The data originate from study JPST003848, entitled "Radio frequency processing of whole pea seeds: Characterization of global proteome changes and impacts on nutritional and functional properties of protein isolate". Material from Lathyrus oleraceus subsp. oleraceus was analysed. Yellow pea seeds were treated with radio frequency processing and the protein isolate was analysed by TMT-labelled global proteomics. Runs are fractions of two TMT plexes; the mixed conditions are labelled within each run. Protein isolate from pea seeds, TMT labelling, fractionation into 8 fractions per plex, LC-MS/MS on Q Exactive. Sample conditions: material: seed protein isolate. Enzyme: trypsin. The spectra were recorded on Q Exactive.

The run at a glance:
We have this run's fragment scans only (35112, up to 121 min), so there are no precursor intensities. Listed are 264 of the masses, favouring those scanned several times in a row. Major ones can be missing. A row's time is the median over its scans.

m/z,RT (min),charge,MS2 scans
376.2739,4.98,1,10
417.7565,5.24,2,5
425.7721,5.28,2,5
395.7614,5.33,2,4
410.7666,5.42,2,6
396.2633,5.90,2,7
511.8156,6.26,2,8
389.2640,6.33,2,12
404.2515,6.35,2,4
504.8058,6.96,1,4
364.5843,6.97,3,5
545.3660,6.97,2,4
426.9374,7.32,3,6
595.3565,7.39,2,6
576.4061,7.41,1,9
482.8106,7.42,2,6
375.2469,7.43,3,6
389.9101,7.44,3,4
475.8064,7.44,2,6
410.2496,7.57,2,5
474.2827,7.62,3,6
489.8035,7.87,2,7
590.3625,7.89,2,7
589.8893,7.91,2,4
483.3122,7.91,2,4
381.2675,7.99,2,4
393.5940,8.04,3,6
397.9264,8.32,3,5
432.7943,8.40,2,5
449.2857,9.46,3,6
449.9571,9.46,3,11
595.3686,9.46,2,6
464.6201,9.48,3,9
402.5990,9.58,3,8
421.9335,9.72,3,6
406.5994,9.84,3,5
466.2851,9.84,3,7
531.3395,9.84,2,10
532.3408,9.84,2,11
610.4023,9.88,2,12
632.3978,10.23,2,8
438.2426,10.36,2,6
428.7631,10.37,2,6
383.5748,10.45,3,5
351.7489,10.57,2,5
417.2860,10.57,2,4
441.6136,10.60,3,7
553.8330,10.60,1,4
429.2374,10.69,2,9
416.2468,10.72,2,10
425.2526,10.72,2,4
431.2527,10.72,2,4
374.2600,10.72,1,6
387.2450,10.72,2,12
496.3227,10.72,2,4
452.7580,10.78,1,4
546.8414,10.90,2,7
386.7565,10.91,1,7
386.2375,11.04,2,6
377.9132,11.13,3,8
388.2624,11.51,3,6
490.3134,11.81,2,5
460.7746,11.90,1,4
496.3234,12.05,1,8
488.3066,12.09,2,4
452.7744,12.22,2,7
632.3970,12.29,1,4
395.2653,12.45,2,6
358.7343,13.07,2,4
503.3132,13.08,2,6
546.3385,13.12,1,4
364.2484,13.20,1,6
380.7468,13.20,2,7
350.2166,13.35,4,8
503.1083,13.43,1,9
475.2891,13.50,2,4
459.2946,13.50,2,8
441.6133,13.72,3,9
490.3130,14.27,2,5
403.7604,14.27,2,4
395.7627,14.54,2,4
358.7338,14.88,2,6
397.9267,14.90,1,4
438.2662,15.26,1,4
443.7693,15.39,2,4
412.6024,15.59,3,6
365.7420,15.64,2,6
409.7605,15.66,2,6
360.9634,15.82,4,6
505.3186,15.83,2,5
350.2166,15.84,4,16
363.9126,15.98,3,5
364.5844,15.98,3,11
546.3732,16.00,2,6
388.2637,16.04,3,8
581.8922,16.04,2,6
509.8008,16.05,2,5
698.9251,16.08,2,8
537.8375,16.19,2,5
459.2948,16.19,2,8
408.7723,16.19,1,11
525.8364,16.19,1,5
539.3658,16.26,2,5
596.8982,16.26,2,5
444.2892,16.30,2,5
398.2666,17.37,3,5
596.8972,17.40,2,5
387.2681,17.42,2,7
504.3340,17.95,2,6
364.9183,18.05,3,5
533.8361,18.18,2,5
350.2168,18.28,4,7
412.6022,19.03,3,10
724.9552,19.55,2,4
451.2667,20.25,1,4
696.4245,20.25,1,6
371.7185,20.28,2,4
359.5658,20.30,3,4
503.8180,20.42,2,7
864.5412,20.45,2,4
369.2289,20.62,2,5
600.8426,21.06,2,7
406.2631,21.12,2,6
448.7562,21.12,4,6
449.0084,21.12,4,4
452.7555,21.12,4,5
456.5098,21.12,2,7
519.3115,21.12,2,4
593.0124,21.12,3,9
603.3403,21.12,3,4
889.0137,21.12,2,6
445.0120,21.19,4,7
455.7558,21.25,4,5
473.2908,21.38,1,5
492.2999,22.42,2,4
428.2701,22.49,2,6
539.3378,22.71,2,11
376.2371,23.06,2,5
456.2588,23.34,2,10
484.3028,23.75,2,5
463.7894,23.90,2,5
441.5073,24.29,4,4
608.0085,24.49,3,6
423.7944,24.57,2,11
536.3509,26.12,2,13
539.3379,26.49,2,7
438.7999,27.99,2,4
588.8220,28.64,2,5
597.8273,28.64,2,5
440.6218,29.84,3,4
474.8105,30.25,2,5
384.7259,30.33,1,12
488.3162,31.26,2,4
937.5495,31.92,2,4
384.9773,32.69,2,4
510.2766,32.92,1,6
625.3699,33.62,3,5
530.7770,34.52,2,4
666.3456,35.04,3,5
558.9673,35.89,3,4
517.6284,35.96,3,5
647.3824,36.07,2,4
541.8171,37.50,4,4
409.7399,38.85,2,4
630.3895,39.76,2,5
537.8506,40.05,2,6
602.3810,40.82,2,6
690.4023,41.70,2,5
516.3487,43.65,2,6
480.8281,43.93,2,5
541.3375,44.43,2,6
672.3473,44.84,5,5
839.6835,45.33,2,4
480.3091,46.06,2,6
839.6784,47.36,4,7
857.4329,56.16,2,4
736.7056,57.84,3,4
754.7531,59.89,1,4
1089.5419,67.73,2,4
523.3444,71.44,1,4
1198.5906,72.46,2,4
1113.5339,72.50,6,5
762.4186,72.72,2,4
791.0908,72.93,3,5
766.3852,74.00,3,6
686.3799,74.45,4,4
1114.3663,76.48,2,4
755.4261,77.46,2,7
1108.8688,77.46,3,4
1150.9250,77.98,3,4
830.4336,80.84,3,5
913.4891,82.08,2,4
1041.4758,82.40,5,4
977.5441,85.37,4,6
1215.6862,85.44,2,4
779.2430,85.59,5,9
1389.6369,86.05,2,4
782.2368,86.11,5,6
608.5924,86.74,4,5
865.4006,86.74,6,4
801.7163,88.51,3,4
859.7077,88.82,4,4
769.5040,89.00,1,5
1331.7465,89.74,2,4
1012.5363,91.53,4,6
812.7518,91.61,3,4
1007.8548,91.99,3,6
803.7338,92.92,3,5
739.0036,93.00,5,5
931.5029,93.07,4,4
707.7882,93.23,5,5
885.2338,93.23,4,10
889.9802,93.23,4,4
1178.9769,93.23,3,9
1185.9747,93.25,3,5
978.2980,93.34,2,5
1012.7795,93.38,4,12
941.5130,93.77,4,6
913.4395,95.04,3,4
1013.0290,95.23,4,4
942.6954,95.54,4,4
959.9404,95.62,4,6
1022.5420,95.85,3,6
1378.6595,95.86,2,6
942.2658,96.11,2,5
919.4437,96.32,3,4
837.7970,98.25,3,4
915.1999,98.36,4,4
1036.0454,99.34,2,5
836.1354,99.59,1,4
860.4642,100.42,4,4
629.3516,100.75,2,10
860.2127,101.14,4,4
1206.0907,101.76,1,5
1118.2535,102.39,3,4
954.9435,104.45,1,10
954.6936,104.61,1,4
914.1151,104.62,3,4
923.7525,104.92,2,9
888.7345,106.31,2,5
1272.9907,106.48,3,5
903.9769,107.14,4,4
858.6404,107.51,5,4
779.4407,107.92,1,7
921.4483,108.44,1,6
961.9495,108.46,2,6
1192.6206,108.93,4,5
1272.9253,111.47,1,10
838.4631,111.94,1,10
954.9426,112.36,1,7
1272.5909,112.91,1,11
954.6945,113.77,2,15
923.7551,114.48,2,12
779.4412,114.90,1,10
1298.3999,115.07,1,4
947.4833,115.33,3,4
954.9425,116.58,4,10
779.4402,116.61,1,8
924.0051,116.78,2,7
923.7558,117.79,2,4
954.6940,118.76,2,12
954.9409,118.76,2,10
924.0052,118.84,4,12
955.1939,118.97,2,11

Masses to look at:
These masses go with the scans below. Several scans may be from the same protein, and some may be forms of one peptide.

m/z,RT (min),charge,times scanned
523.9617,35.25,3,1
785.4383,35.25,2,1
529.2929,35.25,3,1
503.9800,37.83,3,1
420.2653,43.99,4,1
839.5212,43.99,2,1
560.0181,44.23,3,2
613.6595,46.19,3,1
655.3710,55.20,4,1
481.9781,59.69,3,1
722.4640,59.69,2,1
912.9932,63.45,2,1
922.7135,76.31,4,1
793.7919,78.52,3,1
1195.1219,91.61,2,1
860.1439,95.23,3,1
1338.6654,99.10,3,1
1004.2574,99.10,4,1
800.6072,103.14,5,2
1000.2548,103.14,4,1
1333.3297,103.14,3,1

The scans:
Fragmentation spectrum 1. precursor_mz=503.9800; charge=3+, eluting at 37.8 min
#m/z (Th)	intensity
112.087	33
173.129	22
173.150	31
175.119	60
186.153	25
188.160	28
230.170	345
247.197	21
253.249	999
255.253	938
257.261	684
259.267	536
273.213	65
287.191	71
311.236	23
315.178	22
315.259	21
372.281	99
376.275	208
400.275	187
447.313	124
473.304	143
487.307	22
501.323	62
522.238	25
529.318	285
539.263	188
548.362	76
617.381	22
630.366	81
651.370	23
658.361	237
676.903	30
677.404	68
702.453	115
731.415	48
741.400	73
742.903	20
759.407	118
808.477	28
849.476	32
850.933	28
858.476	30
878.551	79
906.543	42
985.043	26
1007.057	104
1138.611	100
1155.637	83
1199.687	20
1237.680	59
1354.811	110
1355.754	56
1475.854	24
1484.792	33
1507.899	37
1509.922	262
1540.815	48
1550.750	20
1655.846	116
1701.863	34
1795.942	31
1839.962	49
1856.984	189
Ranking:
  [TMT6plex]-K[TMT6plex]DGFVEK[TMT6plex] (long shot)
Source protein: Water stress and hypersensitive response domain-containing protein (KIW84_020624, A0A9D4Y7M1), if the peptide is right
Annotation: 230.170 (whole tag), 376.275 (y1), 487.307 (y2-H2O), 702.453 (b2), 808.477 (y5), 878.551 (a4), 906.543 (b4), 1509.922 (prec)

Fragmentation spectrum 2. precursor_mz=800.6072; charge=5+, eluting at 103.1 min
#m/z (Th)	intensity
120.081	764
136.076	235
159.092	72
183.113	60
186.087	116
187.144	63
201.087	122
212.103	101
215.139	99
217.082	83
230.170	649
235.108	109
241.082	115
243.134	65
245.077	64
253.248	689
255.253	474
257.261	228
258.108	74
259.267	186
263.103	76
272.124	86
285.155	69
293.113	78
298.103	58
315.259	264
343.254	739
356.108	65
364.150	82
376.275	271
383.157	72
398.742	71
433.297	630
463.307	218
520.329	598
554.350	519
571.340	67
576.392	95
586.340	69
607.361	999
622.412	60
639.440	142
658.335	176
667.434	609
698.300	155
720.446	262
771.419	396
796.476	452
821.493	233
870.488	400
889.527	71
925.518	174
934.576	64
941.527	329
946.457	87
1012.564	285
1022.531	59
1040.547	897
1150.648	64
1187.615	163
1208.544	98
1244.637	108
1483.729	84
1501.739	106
Ranking:
  [TMT6plex]-LENMNDFDLGLNALDYEVWLGDDNIGGAQLSK[TMT6plex] as its M+1 isotope (likely)
  [TMT6plex]-LENMNDFDLGLN[Deamidated]ALDYEVWLGDDNIGGAQLSK[TMT6plex] (long shot)
Source protein: Water stress and hypersensitive response domain-containing protein (KIW84_020624, A0A9D4Y7M1)
Annotation (first sequence): 120.081 (Imm-F), 136.076 (Imm-Y), 159.092 (Imm-W), 230.170 (whole tag), 315.259 (a1), 343.254 (b1), 376.275 (y1), 463.307 (y2), 576.392 (y3), 586.340 (b3), 889.527 (y7), 946.457 (b6), 1208.544 (b8)

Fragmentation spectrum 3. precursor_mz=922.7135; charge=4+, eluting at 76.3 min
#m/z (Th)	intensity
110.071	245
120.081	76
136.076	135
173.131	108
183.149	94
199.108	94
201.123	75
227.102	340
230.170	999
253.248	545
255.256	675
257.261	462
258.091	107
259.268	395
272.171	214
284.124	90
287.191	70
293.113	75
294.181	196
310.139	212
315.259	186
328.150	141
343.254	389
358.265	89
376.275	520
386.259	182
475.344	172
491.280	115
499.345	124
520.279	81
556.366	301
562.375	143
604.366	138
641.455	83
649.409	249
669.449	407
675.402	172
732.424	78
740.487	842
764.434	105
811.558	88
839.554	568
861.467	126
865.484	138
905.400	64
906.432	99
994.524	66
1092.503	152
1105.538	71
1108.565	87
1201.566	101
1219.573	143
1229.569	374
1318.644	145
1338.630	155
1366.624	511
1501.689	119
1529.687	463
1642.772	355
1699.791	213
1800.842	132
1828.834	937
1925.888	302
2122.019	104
Ranking:
  [+229.1629]-IPC[+45.9877]SETWHHYIGEPITVVELNETDSSVK[+229.1629] (very likely)
Source protein: DUF985 domain-containing protein (KIW84_040664, A0A9D4X603)
Annotation: 110.071 (Imm-H), 136.076 (Imm-Y), 230.170 (whole tag), 284.124 (GEP internal), 315.259 (a1), 343.254 (b1), 358.265 (y1-H2O), 376.275 (y1), 475.344 (y2), 562.375 (y3), 649.409 (y4), 764.434 (y5), 865.484 (y6), 906.432 (b6), 994.524 (y7), 1092.503 (b7), 1108.565 (y8), 1201.566 (a8), 1229.569 (b8), 1338.630 (a9), 1366.624 (b9), 1501.689 (a10), 1529.687 (b10), 1642.772 (b11), 1699.791 (b12), 1800.842 (a13), 1828.834 (b13), 1925.888 (b14), 2122.019 (b16-H2O)

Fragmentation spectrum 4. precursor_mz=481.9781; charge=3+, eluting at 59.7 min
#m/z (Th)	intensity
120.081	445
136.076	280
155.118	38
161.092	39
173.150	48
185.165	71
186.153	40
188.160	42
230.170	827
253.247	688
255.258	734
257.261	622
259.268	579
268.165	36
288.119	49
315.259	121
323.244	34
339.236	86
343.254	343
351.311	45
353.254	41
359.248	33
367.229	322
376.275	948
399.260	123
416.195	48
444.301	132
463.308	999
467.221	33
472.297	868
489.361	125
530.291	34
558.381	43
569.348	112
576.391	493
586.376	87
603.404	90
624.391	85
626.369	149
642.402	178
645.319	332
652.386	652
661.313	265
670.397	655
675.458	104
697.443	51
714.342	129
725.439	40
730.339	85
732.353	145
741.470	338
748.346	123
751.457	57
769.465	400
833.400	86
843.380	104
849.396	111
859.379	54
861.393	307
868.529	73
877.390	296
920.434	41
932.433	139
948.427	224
Ranking:
  [TMT6plex]-LEPTVVLSK[TMT6plex] (near certain)
Source protein: Uncharacterized GPI-anchored protein At5g19230-like domain-containing protein (KIW84_030485, A0A9D4XPV0)
Annotation: 230.170 (whole tag), 315.259 (a1), 343.254 (b1), 359.248 (y1-NH3), 376.275 (y1), 399.260 (VVLS internal), 444.301 (a2), 463.308 (y2), 472.297 (b2), 558.381 (y3-H2O), 569.348 (b3), 576.391 (y3), 642.402 (a4), 652.386 (b4-H2O), 670.397 (b4), 675.458 (y4), 741.470 (a5), 751.457 (b5-H2O), 769.465 (b5), 868.529 (b6)

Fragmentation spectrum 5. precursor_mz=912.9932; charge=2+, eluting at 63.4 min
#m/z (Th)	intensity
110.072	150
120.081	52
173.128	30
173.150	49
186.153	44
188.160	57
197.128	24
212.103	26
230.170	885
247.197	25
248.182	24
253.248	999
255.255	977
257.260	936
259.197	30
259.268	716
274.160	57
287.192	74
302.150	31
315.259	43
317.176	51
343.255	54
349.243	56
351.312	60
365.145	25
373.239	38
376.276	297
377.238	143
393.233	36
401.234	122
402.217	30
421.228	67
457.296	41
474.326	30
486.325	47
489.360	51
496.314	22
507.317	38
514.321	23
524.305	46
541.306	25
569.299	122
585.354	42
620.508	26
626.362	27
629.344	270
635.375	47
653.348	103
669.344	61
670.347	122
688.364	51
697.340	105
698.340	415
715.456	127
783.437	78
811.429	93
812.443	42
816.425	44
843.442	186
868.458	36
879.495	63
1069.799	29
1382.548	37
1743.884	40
Ranking:
  [TMT6plex]-GNIDVDTPFGAMK[TMT6plex] as its M+2 isotope (near certain)
Source protein: Water stress and hypersensitive response domain-containing protein (KIW84_020624, A0A9D4Y7M1)
Annotation: 120.081 (Imm-F), 230.170 (whole tag), 259.197 (a1), 287.192 (b1), 373.239 (a2), 376.276 (y1), 401.234 (b2), 486.325 (a3), 507.317 (y2), 514.321 (b3), 629.344 (b4), 635.375 (y4), 843.442 (b6), 879.495 (y6)

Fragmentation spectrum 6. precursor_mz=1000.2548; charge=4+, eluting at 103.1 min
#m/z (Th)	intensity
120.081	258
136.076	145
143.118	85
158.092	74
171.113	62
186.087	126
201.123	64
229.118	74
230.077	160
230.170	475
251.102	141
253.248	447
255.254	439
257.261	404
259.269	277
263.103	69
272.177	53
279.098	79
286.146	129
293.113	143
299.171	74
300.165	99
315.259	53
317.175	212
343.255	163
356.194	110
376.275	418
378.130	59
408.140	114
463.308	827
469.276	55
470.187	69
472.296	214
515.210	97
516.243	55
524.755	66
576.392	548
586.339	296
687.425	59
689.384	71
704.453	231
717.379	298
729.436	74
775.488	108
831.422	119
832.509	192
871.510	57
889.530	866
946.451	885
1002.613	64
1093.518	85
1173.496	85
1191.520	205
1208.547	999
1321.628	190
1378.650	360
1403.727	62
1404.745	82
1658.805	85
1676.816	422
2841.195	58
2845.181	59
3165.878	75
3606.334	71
Ranking:
  [TMT6plex]-LENMNDFDLGLNALDYEVWLGDDNIGGAQLSK[TMT6plex] (near certain)
Source protein: Water stress and hypersensitive response domain-containing protein (KIW84_020624, A0A9D4Y7M1)
Annotation: 120.081 (Imm-F), 136.076 (Imm-Y), 143.118 (LG-CO internal), 158.092 (NA-CO internal), 171.113 (LG internal), 186.087 (NA internal), 201.123 (LS internal), 229.118 (DL internal), 230.077 (ND internal), 230.170 (whole tag), 251.102 (DY-CO internal), 263.103 (DF internal), 279.098 (DY internal), 293.113 (YE internal), 299.171 (LNA internal), 315.259 (a1), 343.255 (b1), 356.194 (GLNA internal), 376.275 (y1), 378.130 (DFD internal), 408.140 (DYE internal), 463.308 (y2), 472.296 (b2), 576.392 (y3), 586.339 (b3), 687.425 (y4-NH3), 689.384 (a4), 704.453 (y4), 717.379 (b4), 775.488 (y5), 831.422 (b5), 832.509 (y6), 889.530 (y7), 946.451 (b6), 1002.613 (y8), 1093.518 (b7), 1191.520 (b8-NH3), 1208.547 (b8), 1321.628 (b9), 1378.650 (b10), 1403.727 (y12), 1658.805 (b13-H2O), 1676.816 (b13)

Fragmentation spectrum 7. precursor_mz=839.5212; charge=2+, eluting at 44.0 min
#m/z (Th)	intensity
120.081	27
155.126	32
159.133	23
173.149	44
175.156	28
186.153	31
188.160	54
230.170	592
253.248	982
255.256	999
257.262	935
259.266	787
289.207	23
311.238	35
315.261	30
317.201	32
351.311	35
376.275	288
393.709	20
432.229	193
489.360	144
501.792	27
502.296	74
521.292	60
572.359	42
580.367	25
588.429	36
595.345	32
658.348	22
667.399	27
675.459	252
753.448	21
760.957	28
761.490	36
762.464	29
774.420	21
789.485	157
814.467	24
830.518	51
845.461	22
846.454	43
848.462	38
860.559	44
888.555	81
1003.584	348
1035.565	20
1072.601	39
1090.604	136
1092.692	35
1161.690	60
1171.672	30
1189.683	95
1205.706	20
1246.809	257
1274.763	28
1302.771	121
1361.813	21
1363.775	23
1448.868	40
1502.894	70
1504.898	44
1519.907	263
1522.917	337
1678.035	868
Ranking:
  [TMT6plex]-SDK[TMT6plex]VDSVLK[TMT6plex] (near certain)
Source protein: Uncharacterized GPI-anchored protein At5g19230-like domain-containing protein (KIW84_030485, A0A9D4XPV0)
Annotation: 230.170 (whole tag), 289.207 (a1), 317.201 (b1), 376.275 (y1), 432.229 (b2), 489.360 (y2), 502.296 (b5^2), 572.359 (DK[TMT6plex]V internal), 588.429 (y3), 595.345 (b7^2), 675.459 (y4), 761.490 (a3), 789.485 (b3), 830.518 (prec-H2O^2), 860.559 (a4), 888.555 (b4), 1003.584 (b5), 1072.601 (b6-H2O), 1090.604 (b6), 1161.690 (a7), 1171.672 (b7-H2O), 1189.683 (b7), 1246.809 (y7), 1274.763 (a8), 1302.771 (b8), 1678.035 (prec)

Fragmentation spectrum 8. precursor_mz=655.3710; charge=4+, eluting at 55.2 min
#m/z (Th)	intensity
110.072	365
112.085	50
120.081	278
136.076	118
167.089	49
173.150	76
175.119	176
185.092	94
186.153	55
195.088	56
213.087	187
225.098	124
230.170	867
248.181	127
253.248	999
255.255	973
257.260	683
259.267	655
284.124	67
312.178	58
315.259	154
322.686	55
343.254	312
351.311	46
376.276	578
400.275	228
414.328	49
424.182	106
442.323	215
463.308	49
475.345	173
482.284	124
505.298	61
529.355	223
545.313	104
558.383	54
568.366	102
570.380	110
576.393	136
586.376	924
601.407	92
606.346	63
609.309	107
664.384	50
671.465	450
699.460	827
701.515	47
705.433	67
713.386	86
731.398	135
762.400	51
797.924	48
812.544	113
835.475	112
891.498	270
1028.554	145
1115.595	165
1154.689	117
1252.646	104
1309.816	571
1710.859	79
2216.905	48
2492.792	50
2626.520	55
Ranking:
  [TMT6plex]-LVSGLIPDAGTIHSHGEETVK[TMT6plex] (near certain)
Source protein: Water stress and hypersensitive response domain-containing protein (KIW84_020624, A0A9D4Y7M1)
Annotation: 110.072 (Imm-H), 230.170 (whole tag), 284.124 (PDA internal), 315.259 (a1), 343.254 (b1), 376.276 (y1), 414.328 (a2), 442.323 (b2), 475.345 (y2), 529.355 (b3), 558.383 (y3-H2O), 568.366 (b4-H2O), 576.393 (y3), 586.376 (b4), 671.465 (a5), 699.460 (b5), 705.433 (y4), 762.400 (y12^2), 797.924 (y13^2), 812.544 (b6), 891.498 (y6), 1028.554 (y7), 1115.595 (y8), 1252.646 (y9)

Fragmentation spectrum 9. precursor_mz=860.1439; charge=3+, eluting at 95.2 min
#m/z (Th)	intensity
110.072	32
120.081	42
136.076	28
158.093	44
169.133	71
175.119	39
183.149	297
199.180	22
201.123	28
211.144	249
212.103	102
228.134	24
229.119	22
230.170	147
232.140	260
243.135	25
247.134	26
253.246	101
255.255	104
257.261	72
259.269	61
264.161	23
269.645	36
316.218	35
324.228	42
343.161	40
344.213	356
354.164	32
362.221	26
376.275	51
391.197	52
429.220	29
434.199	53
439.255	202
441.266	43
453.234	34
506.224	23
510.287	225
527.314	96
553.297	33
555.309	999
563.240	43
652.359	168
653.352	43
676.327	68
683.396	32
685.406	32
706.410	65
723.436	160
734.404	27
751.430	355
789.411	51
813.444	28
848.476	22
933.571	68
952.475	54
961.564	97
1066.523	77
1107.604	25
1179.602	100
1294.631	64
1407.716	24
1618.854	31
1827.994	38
Ranking:
  [TMT6plex]-NPNPVPIPLIDINYLIESDGR (near certain)
Source protein: Water stress and hypersensitive response domain-containing protein (KIW84_020624, A0A9D4Y7M1)
Annotation: 136.076 (Imm-Y), 158.093 (y1-NH3), 175.119 (y1), 183.149 (PI-CO internal), 201.123 (ID-CO internal), 211.144 (PI internal), 212.103 (PN internal), 228.134 (IN internal), 229.119 (ID internal), 230.170 (whole tag), 232.140 (y2), 243.135 (IE internal), 316.218 (a1), 324.228 (IPL internal), 343.161 (DIN internal), 344.213 (b1), 391.197 (INY internal), 434.199 (y4), 439.255 (PLID internal), 441.266 (b2), 506.224 (DINY internal), 527.314 (a3), 555.309 (b3), 563.240 (y5), 652.359 (b4), 676.327 (y6), 723.436 (a5), 734.404 (b5-NH3), 751.430 (b5), 789.411 (y7), 848.476 (b6), 933.571 (a7), 952.475 (y8), 961.564 (b7), 1066.523 (y9), 1179.602 (y10), 1294.631 (y11), 1407.716 (y12), 1827.994 (y16)

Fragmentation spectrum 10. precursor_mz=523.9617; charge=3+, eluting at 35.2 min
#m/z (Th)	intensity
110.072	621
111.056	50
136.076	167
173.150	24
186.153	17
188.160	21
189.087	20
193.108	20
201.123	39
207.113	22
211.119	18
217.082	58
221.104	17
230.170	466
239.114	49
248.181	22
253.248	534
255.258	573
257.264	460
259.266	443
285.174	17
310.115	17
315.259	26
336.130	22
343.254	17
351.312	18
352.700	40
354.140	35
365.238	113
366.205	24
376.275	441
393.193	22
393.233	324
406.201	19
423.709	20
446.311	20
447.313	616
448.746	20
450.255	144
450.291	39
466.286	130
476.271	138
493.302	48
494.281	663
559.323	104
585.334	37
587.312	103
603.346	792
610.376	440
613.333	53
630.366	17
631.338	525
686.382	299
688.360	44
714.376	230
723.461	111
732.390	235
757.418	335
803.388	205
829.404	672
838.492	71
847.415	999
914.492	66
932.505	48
Ranking:
  [TMT6plex]-YTHTDIYAK[TMT6plex] (near certain)
Source protein: Uncharacterized GPI-anchored protein At5g19230-like domain-containing protein (KIW84_030485, A0A9D4XPV0)
Annotation: 110.072 (Imm-H), 136.076 (Imm-Y), 189.087 (TD-CO internal), 211.119 (TH-CO internal), 217.082 (TD internal), 221.104 (TH-H2O internal), 230.170 (whole tag), 239.114 (TH internal), 336.130 (HTD-H2O internal), 354.140 (HTD internal), 365.238 (a1), 376.275 (y1), 393.233 (b1), 447.313 (y2), 466.286 (a2), 476.271 (b2-H2O), 494.281 (b2), 603.346 (a3), 610.376 (y3), 613.333 (b3-H2O), 631.338 (b3), 714.376 (b4-H2O), 723.461 (y4), 732.390 (b4), 829.404 (b5-H2O), 838.492 (y5), 847.415 (b5)

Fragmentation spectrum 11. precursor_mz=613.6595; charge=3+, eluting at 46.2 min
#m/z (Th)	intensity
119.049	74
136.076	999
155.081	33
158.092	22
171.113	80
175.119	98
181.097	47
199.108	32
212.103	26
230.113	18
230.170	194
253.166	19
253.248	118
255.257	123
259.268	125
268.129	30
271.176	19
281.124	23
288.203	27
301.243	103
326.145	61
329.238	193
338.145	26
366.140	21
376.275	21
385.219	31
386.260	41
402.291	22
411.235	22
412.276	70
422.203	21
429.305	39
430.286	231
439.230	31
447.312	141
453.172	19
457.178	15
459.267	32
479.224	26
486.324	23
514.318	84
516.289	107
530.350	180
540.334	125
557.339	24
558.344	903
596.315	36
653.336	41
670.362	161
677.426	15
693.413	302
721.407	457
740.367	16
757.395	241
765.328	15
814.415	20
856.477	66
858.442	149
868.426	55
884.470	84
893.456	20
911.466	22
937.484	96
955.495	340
Ranking:
  [TMT6plex]-VTQYYPTSGPGGNLR (near certain)
Source protein: Uncharacterized GPI-anchored protein At5g19230-like domain-containing protein (KIW84_030485, A0A9D4XPV0)
Annotation: 136.076 (Imm-Y), 155.081 (GP internal), 158.092 (y1-NH3), 171.113 (PT-CO internal), 175.119 (y1), 181.097 (PT-H2O internal), 199.108 (PT internal), 212.103 (GPG internal), 230.113 (TQ internal), 230.170 (whole tag), 271.176 (y2-NH3), 288.203 (y2), 301.243 (a1), 326.145 (PGGN internal), 329.238 (b1), 385.219 (y3-NH3), 402.291 (a2), 412.276 (b2-H2O), 430.286 (b2), 439.230 (PGGNL internal), 459.267 (y4), 516.289 (y5), 530.350 (a3), 540.334 (b3-H2O), 558.344 (b3), 596.315 (y6-NH3), 653.336 (y7-NH3), 670.362 (y7), 693.413 (a4), 721.407 (b4), 740.367 (y8-NH3), 757.395 (y8), 856.477 (a5), 858.442 (y9), 884.470 (b5), 937.484 (y10-H2O), 955.495 (y10)

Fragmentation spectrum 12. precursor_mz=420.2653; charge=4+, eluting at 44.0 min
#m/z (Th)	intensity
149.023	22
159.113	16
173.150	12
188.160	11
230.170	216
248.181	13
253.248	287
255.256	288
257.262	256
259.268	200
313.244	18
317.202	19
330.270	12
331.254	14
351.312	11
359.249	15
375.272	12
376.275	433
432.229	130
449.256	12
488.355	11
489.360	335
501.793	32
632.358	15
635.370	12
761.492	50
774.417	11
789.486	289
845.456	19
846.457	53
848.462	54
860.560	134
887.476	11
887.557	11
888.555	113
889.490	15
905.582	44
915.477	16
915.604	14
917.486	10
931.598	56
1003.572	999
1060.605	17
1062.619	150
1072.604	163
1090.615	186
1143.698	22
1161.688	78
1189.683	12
Same neutral mass as scan 7, in a different charge state and at about the same time. Recurring here: that scan's b1, b2, b3, b4, b6, b7, y1 and y2.
Ranking:
  [TMT6plex]-SDK[TMT6plex]VDSVLK[TMT6plex] (near certain)
Source protein: Uncharacterized GPI-anchored protein At5g19230-like domain-containing protein (KIW84_030485, A0A9D4XPV0)
Annotation: 230.170 (whole tag), 317.202 (b1), 359.249 (y1-NH3), 376.275 (y1), 432.229 (b2), 489.360 (y2), 761.492 (a3), 789.486 (b3), 860.560 (a4), 888.555 (b4), 1062.619 (a6), 1072.604 (b6-H2O), 1090.615 (b6), 1161.688 (a7), 1189.683 (b7)

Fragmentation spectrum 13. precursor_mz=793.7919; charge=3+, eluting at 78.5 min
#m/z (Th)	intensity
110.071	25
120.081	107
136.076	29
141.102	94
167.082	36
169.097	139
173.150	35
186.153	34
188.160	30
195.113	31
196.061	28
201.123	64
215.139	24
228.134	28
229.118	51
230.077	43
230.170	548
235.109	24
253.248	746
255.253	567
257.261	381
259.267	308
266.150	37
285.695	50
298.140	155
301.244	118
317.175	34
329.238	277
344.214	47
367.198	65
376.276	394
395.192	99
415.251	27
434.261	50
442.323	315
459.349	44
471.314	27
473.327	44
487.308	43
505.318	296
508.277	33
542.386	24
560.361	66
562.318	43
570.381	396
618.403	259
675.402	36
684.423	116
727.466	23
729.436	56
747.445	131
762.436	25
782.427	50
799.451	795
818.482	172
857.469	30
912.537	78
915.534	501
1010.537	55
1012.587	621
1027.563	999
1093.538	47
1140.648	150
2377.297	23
Ranking:
  [TMT6plex]-VLQNDIDLLNPPAELEK[TMT6plex] (near certain)
Source protein: 40S ribosomal protein S27 (KIW84_066194, A0A9D4WGS6)
Annotation: 141.102 (PA-CO internal), 169.097 (PA internal), 195.113 (PP internal), 201.123 (DI-CO internal), 228.134 (LN internal), 229.118 (DI internal), 230.077 (ND internal), 230.170 (whole tag), 266.150 (PPA internal), 298.140 (PAE internal), 301.244 (a1), 329.238 (b1), 376.276 (y1), 395.192 (PPAE internal), 442.323 (b2), 487.308 (y2-H2O), 505.318 (y2), 508.277 (PPAEL internal), 542.386 (a3), 570.381 (b3), 618.403 (y3), 684.423 (b4), 729.436 (y4-H2O), 747.445 (y4), 782.427 (b5-NH3), 799.451 (b5), 818.482 (y5), 912.537 (b6), 915.534 (y6), 1010.537 (b7-NH3), 1012.587 (y7), 1027.563 (b7), 1140.648 (b8)

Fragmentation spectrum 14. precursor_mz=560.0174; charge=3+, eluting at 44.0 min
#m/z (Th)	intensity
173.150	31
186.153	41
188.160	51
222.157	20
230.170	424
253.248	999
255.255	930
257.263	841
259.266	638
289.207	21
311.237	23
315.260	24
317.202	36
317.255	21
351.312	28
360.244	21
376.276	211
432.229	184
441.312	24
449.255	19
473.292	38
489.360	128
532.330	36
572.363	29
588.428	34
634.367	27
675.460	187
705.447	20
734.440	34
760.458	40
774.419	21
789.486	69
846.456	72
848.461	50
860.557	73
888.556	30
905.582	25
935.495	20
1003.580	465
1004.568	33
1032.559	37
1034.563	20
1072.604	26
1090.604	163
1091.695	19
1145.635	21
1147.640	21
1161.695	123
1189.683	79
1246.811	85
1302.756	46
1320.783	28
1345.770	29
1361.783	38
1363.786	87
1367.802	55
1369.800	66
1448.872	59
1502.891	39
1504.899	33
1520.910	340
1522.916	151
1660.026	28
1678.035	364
The same neutral mass as scan 12, in a different charge state and at about the same time. Shared peaks include scan 12's b1, b2, b3, b4, b6, b7, y1 and y2.
Ranking:
  [TMT6plex]-SDK[TMT6plex]VDSVLK[TMT6plex] (near certain)
Source protein: Uncharacterized GPI-anchored protein At5g19230-like domain-containing protein (KIW84_030485, A0A9D4XPV0)
Annotation: 230.170 (whole tag), 289.207 (a1), 317.202 (b1), 376.276 (y1), 432.229 (b2), 489.360 (y2), 572.363 (DK[TMT6plex]V internal), 588.428 (y3), 675.460 (y4), 789.486 (b3), 860.557 (a4), 888.556 (b4), 1003.580 (b5), 1072.604 (b6-H2O), 1090.604 (b6), 1161.695 (a7), 1189.683 (b7), 1246.811 (y7), 1302.756 (b8), 1678.035 (prec)

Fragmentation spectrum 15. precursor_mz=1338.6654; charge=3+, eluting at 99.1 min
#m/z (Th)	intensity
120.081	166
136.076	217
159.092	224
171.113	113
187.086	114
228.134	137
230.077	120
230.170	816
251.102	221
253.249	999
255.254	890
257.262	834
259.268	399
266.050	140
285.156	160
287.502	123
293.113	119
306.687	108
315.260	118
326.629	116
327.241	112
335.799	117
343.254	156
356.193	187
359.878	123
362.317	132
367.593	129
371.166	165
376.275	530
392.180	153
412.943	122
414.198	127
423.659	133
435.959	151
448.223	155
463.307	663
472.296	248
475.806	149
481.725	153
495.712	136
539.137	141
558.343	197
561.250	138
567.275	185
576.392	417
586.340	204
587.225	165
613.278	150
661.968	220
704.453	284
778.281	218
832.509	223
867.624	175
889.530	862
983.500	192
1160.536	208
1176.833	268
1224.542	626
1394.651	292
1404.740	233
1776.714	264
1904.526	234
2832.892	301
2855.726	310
Relative to scan 6, this peptide measures about 15.98 Da heavier. Shared peaks include that scan's b2, b3, y1, y2, y3, y4, y6 and y7. Moved by the same mass: scan 6's b8 to 1224.542, b10 to 1394.651.
Ranking:
  [TMT6plex]-LENM[Oxidation]NDFDLGLNALDYEVWLGDDNIGGAQLSK[TMT6plex] (very likely)
Source protein: Water stress and hypersensitive response domain-containing protein (KIW84_020624, A0A9D4Y7M1)
Annotation: 120.081 (Imm-F), 136.076 (Imm-Y), 159.092 (Imm-W), 228.134 (IGG internal), 230.170 (whole tag), 285.156 (GLN internal), 315.260 (a1), 343.254 (b1), 356.193 (GLNA internal), 376.275 (y1), 392.180 (LDY internal), 414.198 (NALD internal), 463.307 (y2), 472.296 (b2), 558.343 (a3), 576.392 (y3), 586.340 (b3), 704.453 (y4), 832.509 (y6), 889.530 (y7), 1160.536 (b8-CH4SO), 1224.542 (b8), 1394.651 (b10)

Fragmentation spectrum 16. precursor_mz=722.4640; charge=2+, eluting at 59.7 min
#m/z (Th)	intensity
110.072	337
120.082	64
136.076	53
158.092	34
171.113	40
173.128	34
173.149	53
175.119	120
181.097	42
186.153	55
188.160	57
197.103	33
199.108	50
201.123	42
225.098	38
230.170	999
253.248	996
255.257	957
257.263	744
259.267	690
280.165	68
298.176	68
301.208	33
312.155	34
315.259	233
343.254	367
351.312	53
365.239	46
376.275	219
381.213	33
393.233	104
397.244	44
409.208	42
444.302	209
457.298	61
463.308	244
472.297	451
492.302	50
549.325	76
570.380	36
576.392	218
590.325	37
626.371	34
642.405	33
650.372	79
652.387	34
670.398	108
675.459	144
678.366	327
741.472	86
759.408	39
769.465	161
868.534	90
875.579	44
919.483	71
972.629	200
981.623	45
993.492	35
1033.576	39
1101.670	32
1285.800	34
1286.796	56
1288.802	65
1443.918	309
Same neutral mass as scan 4, in a different charge state and at about the same time. Shared peaks include scan 4's b2, b4, b5, b6, y1, y2, y3 and y4.
Ranking:
  [TMT6plex]-LEPTVVLSK[TMT6plex] (near certain)
Source protein: Uncharacterized GPI-anchored protein At5g19230-like domain-containing protein (KIW84_030485, A0A9D4XPV0)
Annotation: 230.170 (whole tag), 280.165 (PTV-H2O internal), 298.176 (PTV internal), 315.259 (a1), 343.254 (b1), 376.275 (y1), 397.244 (PTVV internal), 444.302 (a2), 463.308 (y2), 472.297 (b2), 576.392 (y3), 642.405 (a4), 652.387 (b4-H2O), 670.398 (b4), 675.459 (y4), 741.472 (a5), 769.465 (b5), 868.534 (b6), 875.579 (y6), 972.629 (y7), 981.623 (b7), 1101.670 (y8), 1443.918 (prec)
Apparently also in the isolation window: [TMT6plex]-YVGEPMSHLESIASSAVR (3+, m/z 721.38): 175.119 (y1), 492.302 (b2), 549.325 (b3), 590.325 (y6), 678.366 (b4), 919.483 (y9), 993.492 (b7)

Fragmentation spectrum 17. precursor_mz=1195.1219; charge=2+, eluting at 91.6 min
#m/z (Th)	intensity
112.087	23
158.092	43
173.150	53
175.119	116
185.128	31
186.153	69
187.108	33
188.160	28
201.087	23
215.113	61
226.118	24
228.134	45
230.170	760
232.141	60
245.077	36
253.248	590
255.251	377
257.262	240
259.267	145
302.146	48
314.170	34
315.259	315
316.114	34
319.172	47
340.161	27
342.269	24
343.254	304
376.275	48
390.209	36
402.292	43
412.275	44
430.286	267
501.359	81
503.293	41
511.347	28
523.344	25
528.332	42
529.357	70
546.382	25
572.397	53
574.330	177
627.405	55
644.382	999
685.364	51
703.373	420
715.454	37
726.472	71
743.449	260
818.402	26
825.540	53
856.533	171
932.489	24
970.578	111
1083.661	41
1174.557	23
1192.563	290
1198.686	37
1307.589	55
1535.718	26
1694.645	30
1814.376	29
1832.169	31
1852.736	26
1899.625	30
Ranking: none found

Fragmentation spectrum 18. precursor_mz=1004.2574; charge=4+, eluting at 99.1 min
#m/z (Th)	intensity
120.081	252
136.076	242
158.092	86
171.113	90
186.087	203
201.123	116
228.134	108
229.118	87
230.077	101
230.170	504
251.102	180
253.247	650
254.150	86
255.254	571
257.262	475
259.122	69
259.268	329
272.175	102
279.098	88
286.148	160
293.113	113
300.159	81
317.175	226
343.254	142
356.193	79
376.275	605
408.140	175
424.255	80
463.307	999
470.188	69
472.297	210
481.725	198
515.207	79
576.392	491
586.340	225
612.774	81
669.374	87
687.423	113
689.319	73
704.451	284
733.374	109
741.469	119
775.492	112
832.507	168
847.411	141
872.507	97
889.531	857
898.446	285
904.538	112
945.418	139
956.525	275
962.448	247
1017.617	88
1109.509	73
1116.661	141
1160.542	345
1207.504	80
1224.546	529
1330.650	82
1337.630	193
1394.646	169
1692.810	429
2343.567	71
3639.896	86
Same neutral mass as scan 15, at another charge and at about the same time. Recurring here: that scan's b8, b10, y1, y2, y3, y4, y6 and y7.
Ranking:
  [TMT6plex]-LENM[Oxidation]NDFDLGLNALDYEVWLGDDNIGGAQLSK[TMT6plex] (near certain)
Source protein: Water stress and hypersensitive response domain-containing protein (KIW84_020624, A0A9D4Y7M1)
Annotation: 120.081 (Imm-F), 136.076 (Imm-Y), 158.092 (NA-CO internal), 171.113 (LG internal), 186.087 (NA internal), 201.123 (LS internal), 228.134 (LN internal), 229.118 (DL internal), 230.077 (ND internal), 230.170 (whole tag), 251.102 (DY-CO internal), 279.098 (DY internal), 293.113 (YE internal), 343.254 (b1), 356.193 (GLNA internal), 376.275 (y1), 408.140 (DYE internal), 463.307 (y2), 472.297 (b2), 576.392 (y3), 586.340 (b3), 669.374 (b4-CH4SO), 687.423 (y4-NH3), 704.451 (y4), 733.374 (b4), 775.492 (y5), 832.507 (y6), 847.411 (b5), 872.507 (y7-NH3), 889.531 (y7), 898.446 (b6-CH4SO), 945.418 (b6-NH3), 962.448 (b6), 1109.509 (b7), 1116.661 (y9), 1160.542 (b8-CH4SO), 1207.504 (b8-NH3), 1224.546 (b8), 1330.650 (b10-CH4SO), 1337.630 (b9), 1394.646 (b10), 1692.810 (b13)
Apparently also in the isolation window: [TMT6plex]-LIGVEYIISDDIFETLPPEEQK[TMT6plex] (3+, m/z 1002.89): 741.469 (b5), 904.538 (b6), 956.525 (y6), 1017.617 (b7)

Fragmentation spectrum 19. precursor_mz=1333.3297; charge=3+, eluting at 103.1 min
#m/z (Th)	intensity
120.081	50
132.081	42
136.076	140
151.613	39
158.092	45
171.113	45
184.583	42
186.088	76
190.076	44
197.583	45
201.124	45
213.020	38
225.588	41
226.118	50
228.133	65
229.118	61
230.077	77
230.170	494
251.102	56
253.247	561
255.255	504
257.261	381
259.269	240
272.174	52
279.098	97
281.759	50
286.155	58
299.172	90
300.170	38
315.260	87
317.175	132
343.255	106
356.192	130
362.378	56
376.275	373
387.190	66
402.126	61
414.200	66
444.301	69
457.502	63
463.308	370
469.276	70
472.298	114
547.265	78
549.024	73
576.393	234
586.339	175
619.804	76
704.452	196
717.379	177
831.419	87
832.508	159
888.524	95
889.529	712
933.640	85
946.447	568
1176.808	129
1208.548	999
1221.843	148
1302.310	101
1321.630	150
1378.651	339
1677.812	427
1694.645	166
The same neutral mass as scan 6, in a different charge state and at about the same time. The peaks in common include that scan's b9, b10, y1, y2, y3, y4, y6 and y7.
Ranking:
  [TMT6plex]-LENMNDFDLGLNALDYEVWLGDDNIGGAQLSK[TMT6plex] (very likely)
Source protein: Water stress and hypersensitive response domain-containing protein (KIW84_020624, A0A9D4Y7M1)
Annotation: 120.081 (Imm-F), 136.076 (Imm-Y), 158.092 (NA-CO internal), 171.113 (LG internal), 186.088 (NA internal), 201.124 (LS internal), 228.133 (LN internal), 229.118 (DL internal), 230.077 (ND internal), 230.170 (whole tag), 251.102 (DY-CO internal), 272.174 (WL-CO internal), 279.098 (DY internal), 286.155 (VW internal), 299.172 (LNA internal), 300.170 (WL internal), 315.260 (a1), 343.255 (b1), 356.192 (GLNA internal), 376.275 (y1), 402.126 (GDDN internal), 414.200 (NALD internal), 444.301 (a2), 463.308 (y2), 472.298 (b2), 576.393 (y3), 586.339 (b3), 704.452 (y4), 717.379 (b4), 831.419 (b5), 832.508 (y6), 889.529 (y7), 946.447 (b6), 1208.548 (b8), 1321.630 (b9), 1378.651 (b10)

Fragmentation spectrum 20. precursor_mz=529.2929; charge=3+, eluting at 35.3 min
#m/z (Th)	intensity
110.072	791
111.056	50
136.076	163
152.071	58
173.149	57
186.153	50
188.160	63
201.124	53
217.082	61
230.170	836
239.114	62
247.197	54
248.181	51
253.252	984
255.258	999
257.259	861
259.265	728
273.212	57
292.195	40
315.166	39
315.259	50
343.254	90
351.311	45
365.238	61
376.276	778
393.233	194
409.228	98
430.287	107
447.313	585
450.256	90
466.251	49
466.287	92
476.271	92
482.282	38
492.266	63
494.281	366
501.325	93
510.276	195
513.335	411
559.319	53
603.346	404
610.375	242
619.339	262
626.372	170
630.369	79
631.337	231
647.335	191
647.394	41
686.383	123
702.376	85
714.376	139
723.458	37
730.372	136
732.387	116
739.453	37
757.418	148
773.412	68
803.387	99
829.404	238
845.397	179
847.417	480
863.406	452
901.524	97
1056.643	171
Ranking:
  [TMT6plex]-YTH[Oxidation]TDIYAK[TMT6plex] (toss-up)
Source protein: Uncharacterized GPI-anchored protein At5g19230-like domain-containing protein (KIW84_030485, A0A9D4XPV0), if the peptide is right
Annotation: 110.072 (Imm-H), 136.076 (Imm-Y), 230.170 (whole tag), 315.166 (b3-H2O^2), 365.238 (a1), 376.276 (y1), 393.233 (b1), 430.287 (y2-NH3), 447.313 (y2), 466.287 (a2), 476.271 (b2-H2O), 494.281 (b2), 610.375 (y3), 619.339 (a3), 647.335 (b3), 723.458 (y4), 730.372 (b4-H2O), 845.397 (b5-H2O), 863.406 (b5)

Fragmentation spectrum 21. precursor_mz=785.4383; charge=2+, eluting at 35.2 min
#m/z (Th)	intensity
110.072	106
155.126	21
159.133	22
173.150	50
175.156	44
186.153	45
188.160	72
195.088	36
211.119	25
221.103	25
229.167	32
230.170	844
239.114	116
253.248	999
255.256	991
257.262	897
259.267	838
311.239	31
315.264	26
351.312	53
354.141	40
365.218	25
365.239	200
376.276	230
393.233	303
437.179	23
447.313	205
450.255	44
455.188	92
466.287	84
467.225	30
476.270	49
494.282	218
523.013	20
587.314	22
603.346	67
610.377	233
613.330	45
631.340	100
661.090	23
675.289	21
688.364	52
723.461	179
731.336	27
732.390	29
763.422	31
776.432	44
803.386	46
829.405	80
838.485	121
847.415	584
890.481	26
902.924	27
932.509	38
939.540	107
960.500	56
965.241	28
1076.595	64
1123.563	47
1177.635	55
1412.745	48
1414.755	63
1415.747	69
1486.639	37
The same neutral mass as scan 10, in a different charge state and at about the same time. Shared peaks include that scan's b3, b4, b5, y1, y2, y3, y4 and y5.
Ranking:
  [TMT6plex]-YTHTDIYAK[TMT6plex] (near certain)
Source protein: Uncharacterized GPI-anchored protein At5g19230-like domain-containing protein (KIW84_030485, A0A9D4XPV0)
Annotation: 110.072 (Imm-H), 230.170 (whole tag), 354.141 (HTD internal), 365.239 (a1), 376.276 (y1), 393.233 (b1), 447.313 (y2), 455.188 (THTD internal), 466.287 (a2), 467.225 (HTDI internal), 476.270 (b2-H2O), 494.282 (b2), 603.346 (a3), 610.377 (y3), 613.330 (b3-H2O), 631.340 (b3), 723.461 (y4), 732.390 (b4), 776.432 (prec-H2O^2), 829.405 (b5-H2O), 838.485 (y5), 847.415 (b5), 932.509 (a6), 939.540 (y6), 960.500 (b6), 1076.595 (y7), 1123.563 (b7), 1177.635 (y8)

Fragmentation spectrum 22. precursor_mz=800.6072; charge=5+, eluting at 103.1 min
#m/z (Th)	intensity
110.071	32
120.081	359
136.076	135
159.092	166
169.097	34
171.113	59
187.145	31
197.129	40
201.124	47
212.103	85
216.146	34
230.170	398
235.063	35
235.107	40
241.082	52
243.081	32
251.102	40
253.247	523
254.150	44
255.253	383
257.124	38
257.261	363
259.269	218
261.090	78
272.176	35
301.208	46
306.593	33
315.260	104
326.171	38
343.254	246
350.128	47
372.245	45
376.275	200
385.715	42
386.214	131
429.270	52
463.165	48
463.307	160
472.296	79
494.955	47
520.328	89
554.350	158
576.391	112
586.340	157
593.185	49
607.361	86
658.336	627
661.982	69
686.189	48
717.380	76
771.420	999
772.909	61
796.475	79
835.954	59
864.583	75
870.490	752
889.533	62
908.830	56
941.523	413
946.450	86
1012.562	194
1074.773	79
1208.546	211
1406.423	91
Ranking:
  [TMT6plex]-LENMNDFDLGLNALDYEVWLGDDNIGGAQLSK[TMT6plex] as its M+1 isotope (likely)
  [TMT6plex]-LENMNDFDLGLN[Deamidated]ALDYEVWLGDDNIGGAQLSK[TMT6plex] (long shot)
Source protein: Water stress and hypersensitive response domain-containing protein (KIW84_020624, A0A9D4Y7M1)
Annotation (first sequence): 120.081 (Imm-F), 136.076 (Imm-Y), 159.092 (Imm-W), 230.170 (whole tag), 257.124 (GAQ internal), 315.260 (a1), 343.254 (b1), 376.275 (y1), 463.307 (y2), 472.296 (b2), 576.391 (y3), 586.340 (b3), 717.380 (b4), 889.533 (y7), 946.450 (b6), 1208.546 (b8)

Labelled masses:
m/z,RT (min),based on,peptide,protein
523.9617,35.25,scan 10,[TMT6plex]-YTHTDIYAK[TMT6plex],Uncharacterized GPI-anchored protein At5g19230-like domain-containing protein (A0A9D4XPV0)
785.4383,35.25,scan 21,[TMT6plex]-YTHTDIYAK[TMT6plex],Uncharacterized GPI-anchored protein At5g19230-like domain-containing protein (A0A9D4XPV0)
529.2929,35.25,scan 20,[TMT6plex]-YTH[Oxidation]TDIYAK[TMT6plex] (only a guess),"Uncharacterized GPI-anchored protein At5g19230-like domain-containing protein (A0A9D4XPV0), if the peptide is right"
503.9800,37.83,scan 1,[TMT6plex]-K[TMT6plex]DGFVEK[TMT6plex] (only a guess),"Water stress and hypersensitive response domain-containing protein (A0A9D4Y7M1), if the peptide is right"
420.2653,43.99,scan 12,[TMT6plex]-SDK[TMT6plex]VDSVLK[TMT6plex],Uncharacterized GPI-anchored protein At5g19230-like domain-containing protein (A0A9D4XPV0)
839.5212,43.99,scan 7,[TMT6plex]-SDK[TMT6plex]VDSVLK[TMT6plex],Uncharacterized GPI-anchored protein At5g19230-like domain-containing protein (A0A9D4XPV0)
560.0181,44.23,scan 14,[TMT6plex]-SDK[TMT6plex]VDSVLK[TMT6plex],Uncharacterized GPI-anchored protein At5g19230-like domain-containing protein (A0A9D4XPV0)
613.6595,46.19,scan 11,[TMT6plex]-VTQYYPTSGPGGNLR,Uncharacterized GPI-anchored protein At5g19230-like domain-containing protein (A0A9D4XPV0)
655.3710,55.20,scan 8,[TMT6plex]-LVSGLIPDAGTIHSHGEETVK[TMT6plex],Water stress and hypersensitive response domain-containing protein (A0A9D4Y7M1)
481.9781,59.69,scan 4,[TMT6plex]-LEPTVVLSK[TMT6plex],Uncharacterized GPI-anchored protein At5g19230-like domain-containing protein (A0A9D4XPV0)
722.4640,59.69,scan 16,[TMT6plex]-LEPTVVLSK[TMT6plex],Uncharacterized GPI-anchored protein At5g19230-like domain-containing protein (A0A9D4XPV0)
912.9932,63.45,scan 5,[TMT6plex]-GNIDVDTPFGAMK[TMT6plex] as its M+2 isotope,Water stress and hypersensitive response domain-containing protein (A0A9D4Y7M1)
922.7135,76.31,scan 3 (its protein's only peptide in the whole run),[+229.1629]-IPC[+45.9877]SETWHHYIGEPITVVELNETDSSVK[+229.1629],DUF985 domain-containing protein (A0A9D4X603) (rests on one peptide)
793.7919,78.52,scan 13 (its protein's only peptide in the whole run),[TMT6plex]-VLQNDIDLLNPPAELEK[TMT6plex],40S ribosomal protein S27 (A0A9D4WGS6) (rests on one peptide)
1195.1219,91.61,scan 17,unlabelled,-
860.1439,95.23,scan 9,[TMT6plex]-NPNPVPIPLIDINYLIESDGR,Water stress and hypersensitive response domain-containing protein (A0A9D4Y7M1)
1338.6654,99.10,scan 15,[TMT6plex]-LENM[Oxidation]NDFDLGLNALDYEVWLGDDNIGGAQLSK[TMT6plex],Water stress and hypersensitive response domain-containing protein (A0A9D4Y7M1)
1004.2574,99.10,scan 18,[TMT6plex]-LENM[Oxidation]NDFDLGLNALDYEVWLGDDNIGGAQLSK[TMT6plex],Water stress and hypersensitive response domain-containing protein (A0A9D4Y7M1)
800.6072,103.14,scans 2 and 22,[TMT6plex]-LENMNDFDLGLNALDYEVWLGDDNIGGAQLSK[TMT6plex] as its M+1 isotope (uncertain),Water stress and hypersensitive response domain-containing protein (A0A9D4Y7M1)
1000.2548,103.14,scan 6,[TMT6plex]-LENMNDFDLGLNALDYEVWLGDDNIGGAQLSK[TMT6plex],Water stress and hypersensitive response domain-containing protein (A0A9D4Y7M1)
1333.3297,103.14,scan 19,[TMT6plex]-LENMNDFDLGLNALDYEVWLGDDNIGGAQLSK[TMT6plex],Water stress and hypersensitive response domain-containing protein (A0A9D4Y7M1)

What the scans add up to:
- Scans 2, 5, 6, 8, 9, 15, 18, 19 and 22: 4 peptides of Water stress and hypersensitive response domain-containing protein (KIW84_020624, A0A9D4Y7M1). These scans cover residues 84-104, 106-126, 208-239 and 281-293 of its 321 residues. Scan 1 may belong here too.
- Scans 4, 7, 10, 11, 12, 14, 16 and 21: 4 peptides of Uncharacterized GPI-anchored protein At5g19230-like domain-containing protein (KIW84_030485, A0A9D4XPV0). These scans cover residues 27-35, 74-88 and 119-136 of its 195 residues. Scan 20 may belong here too.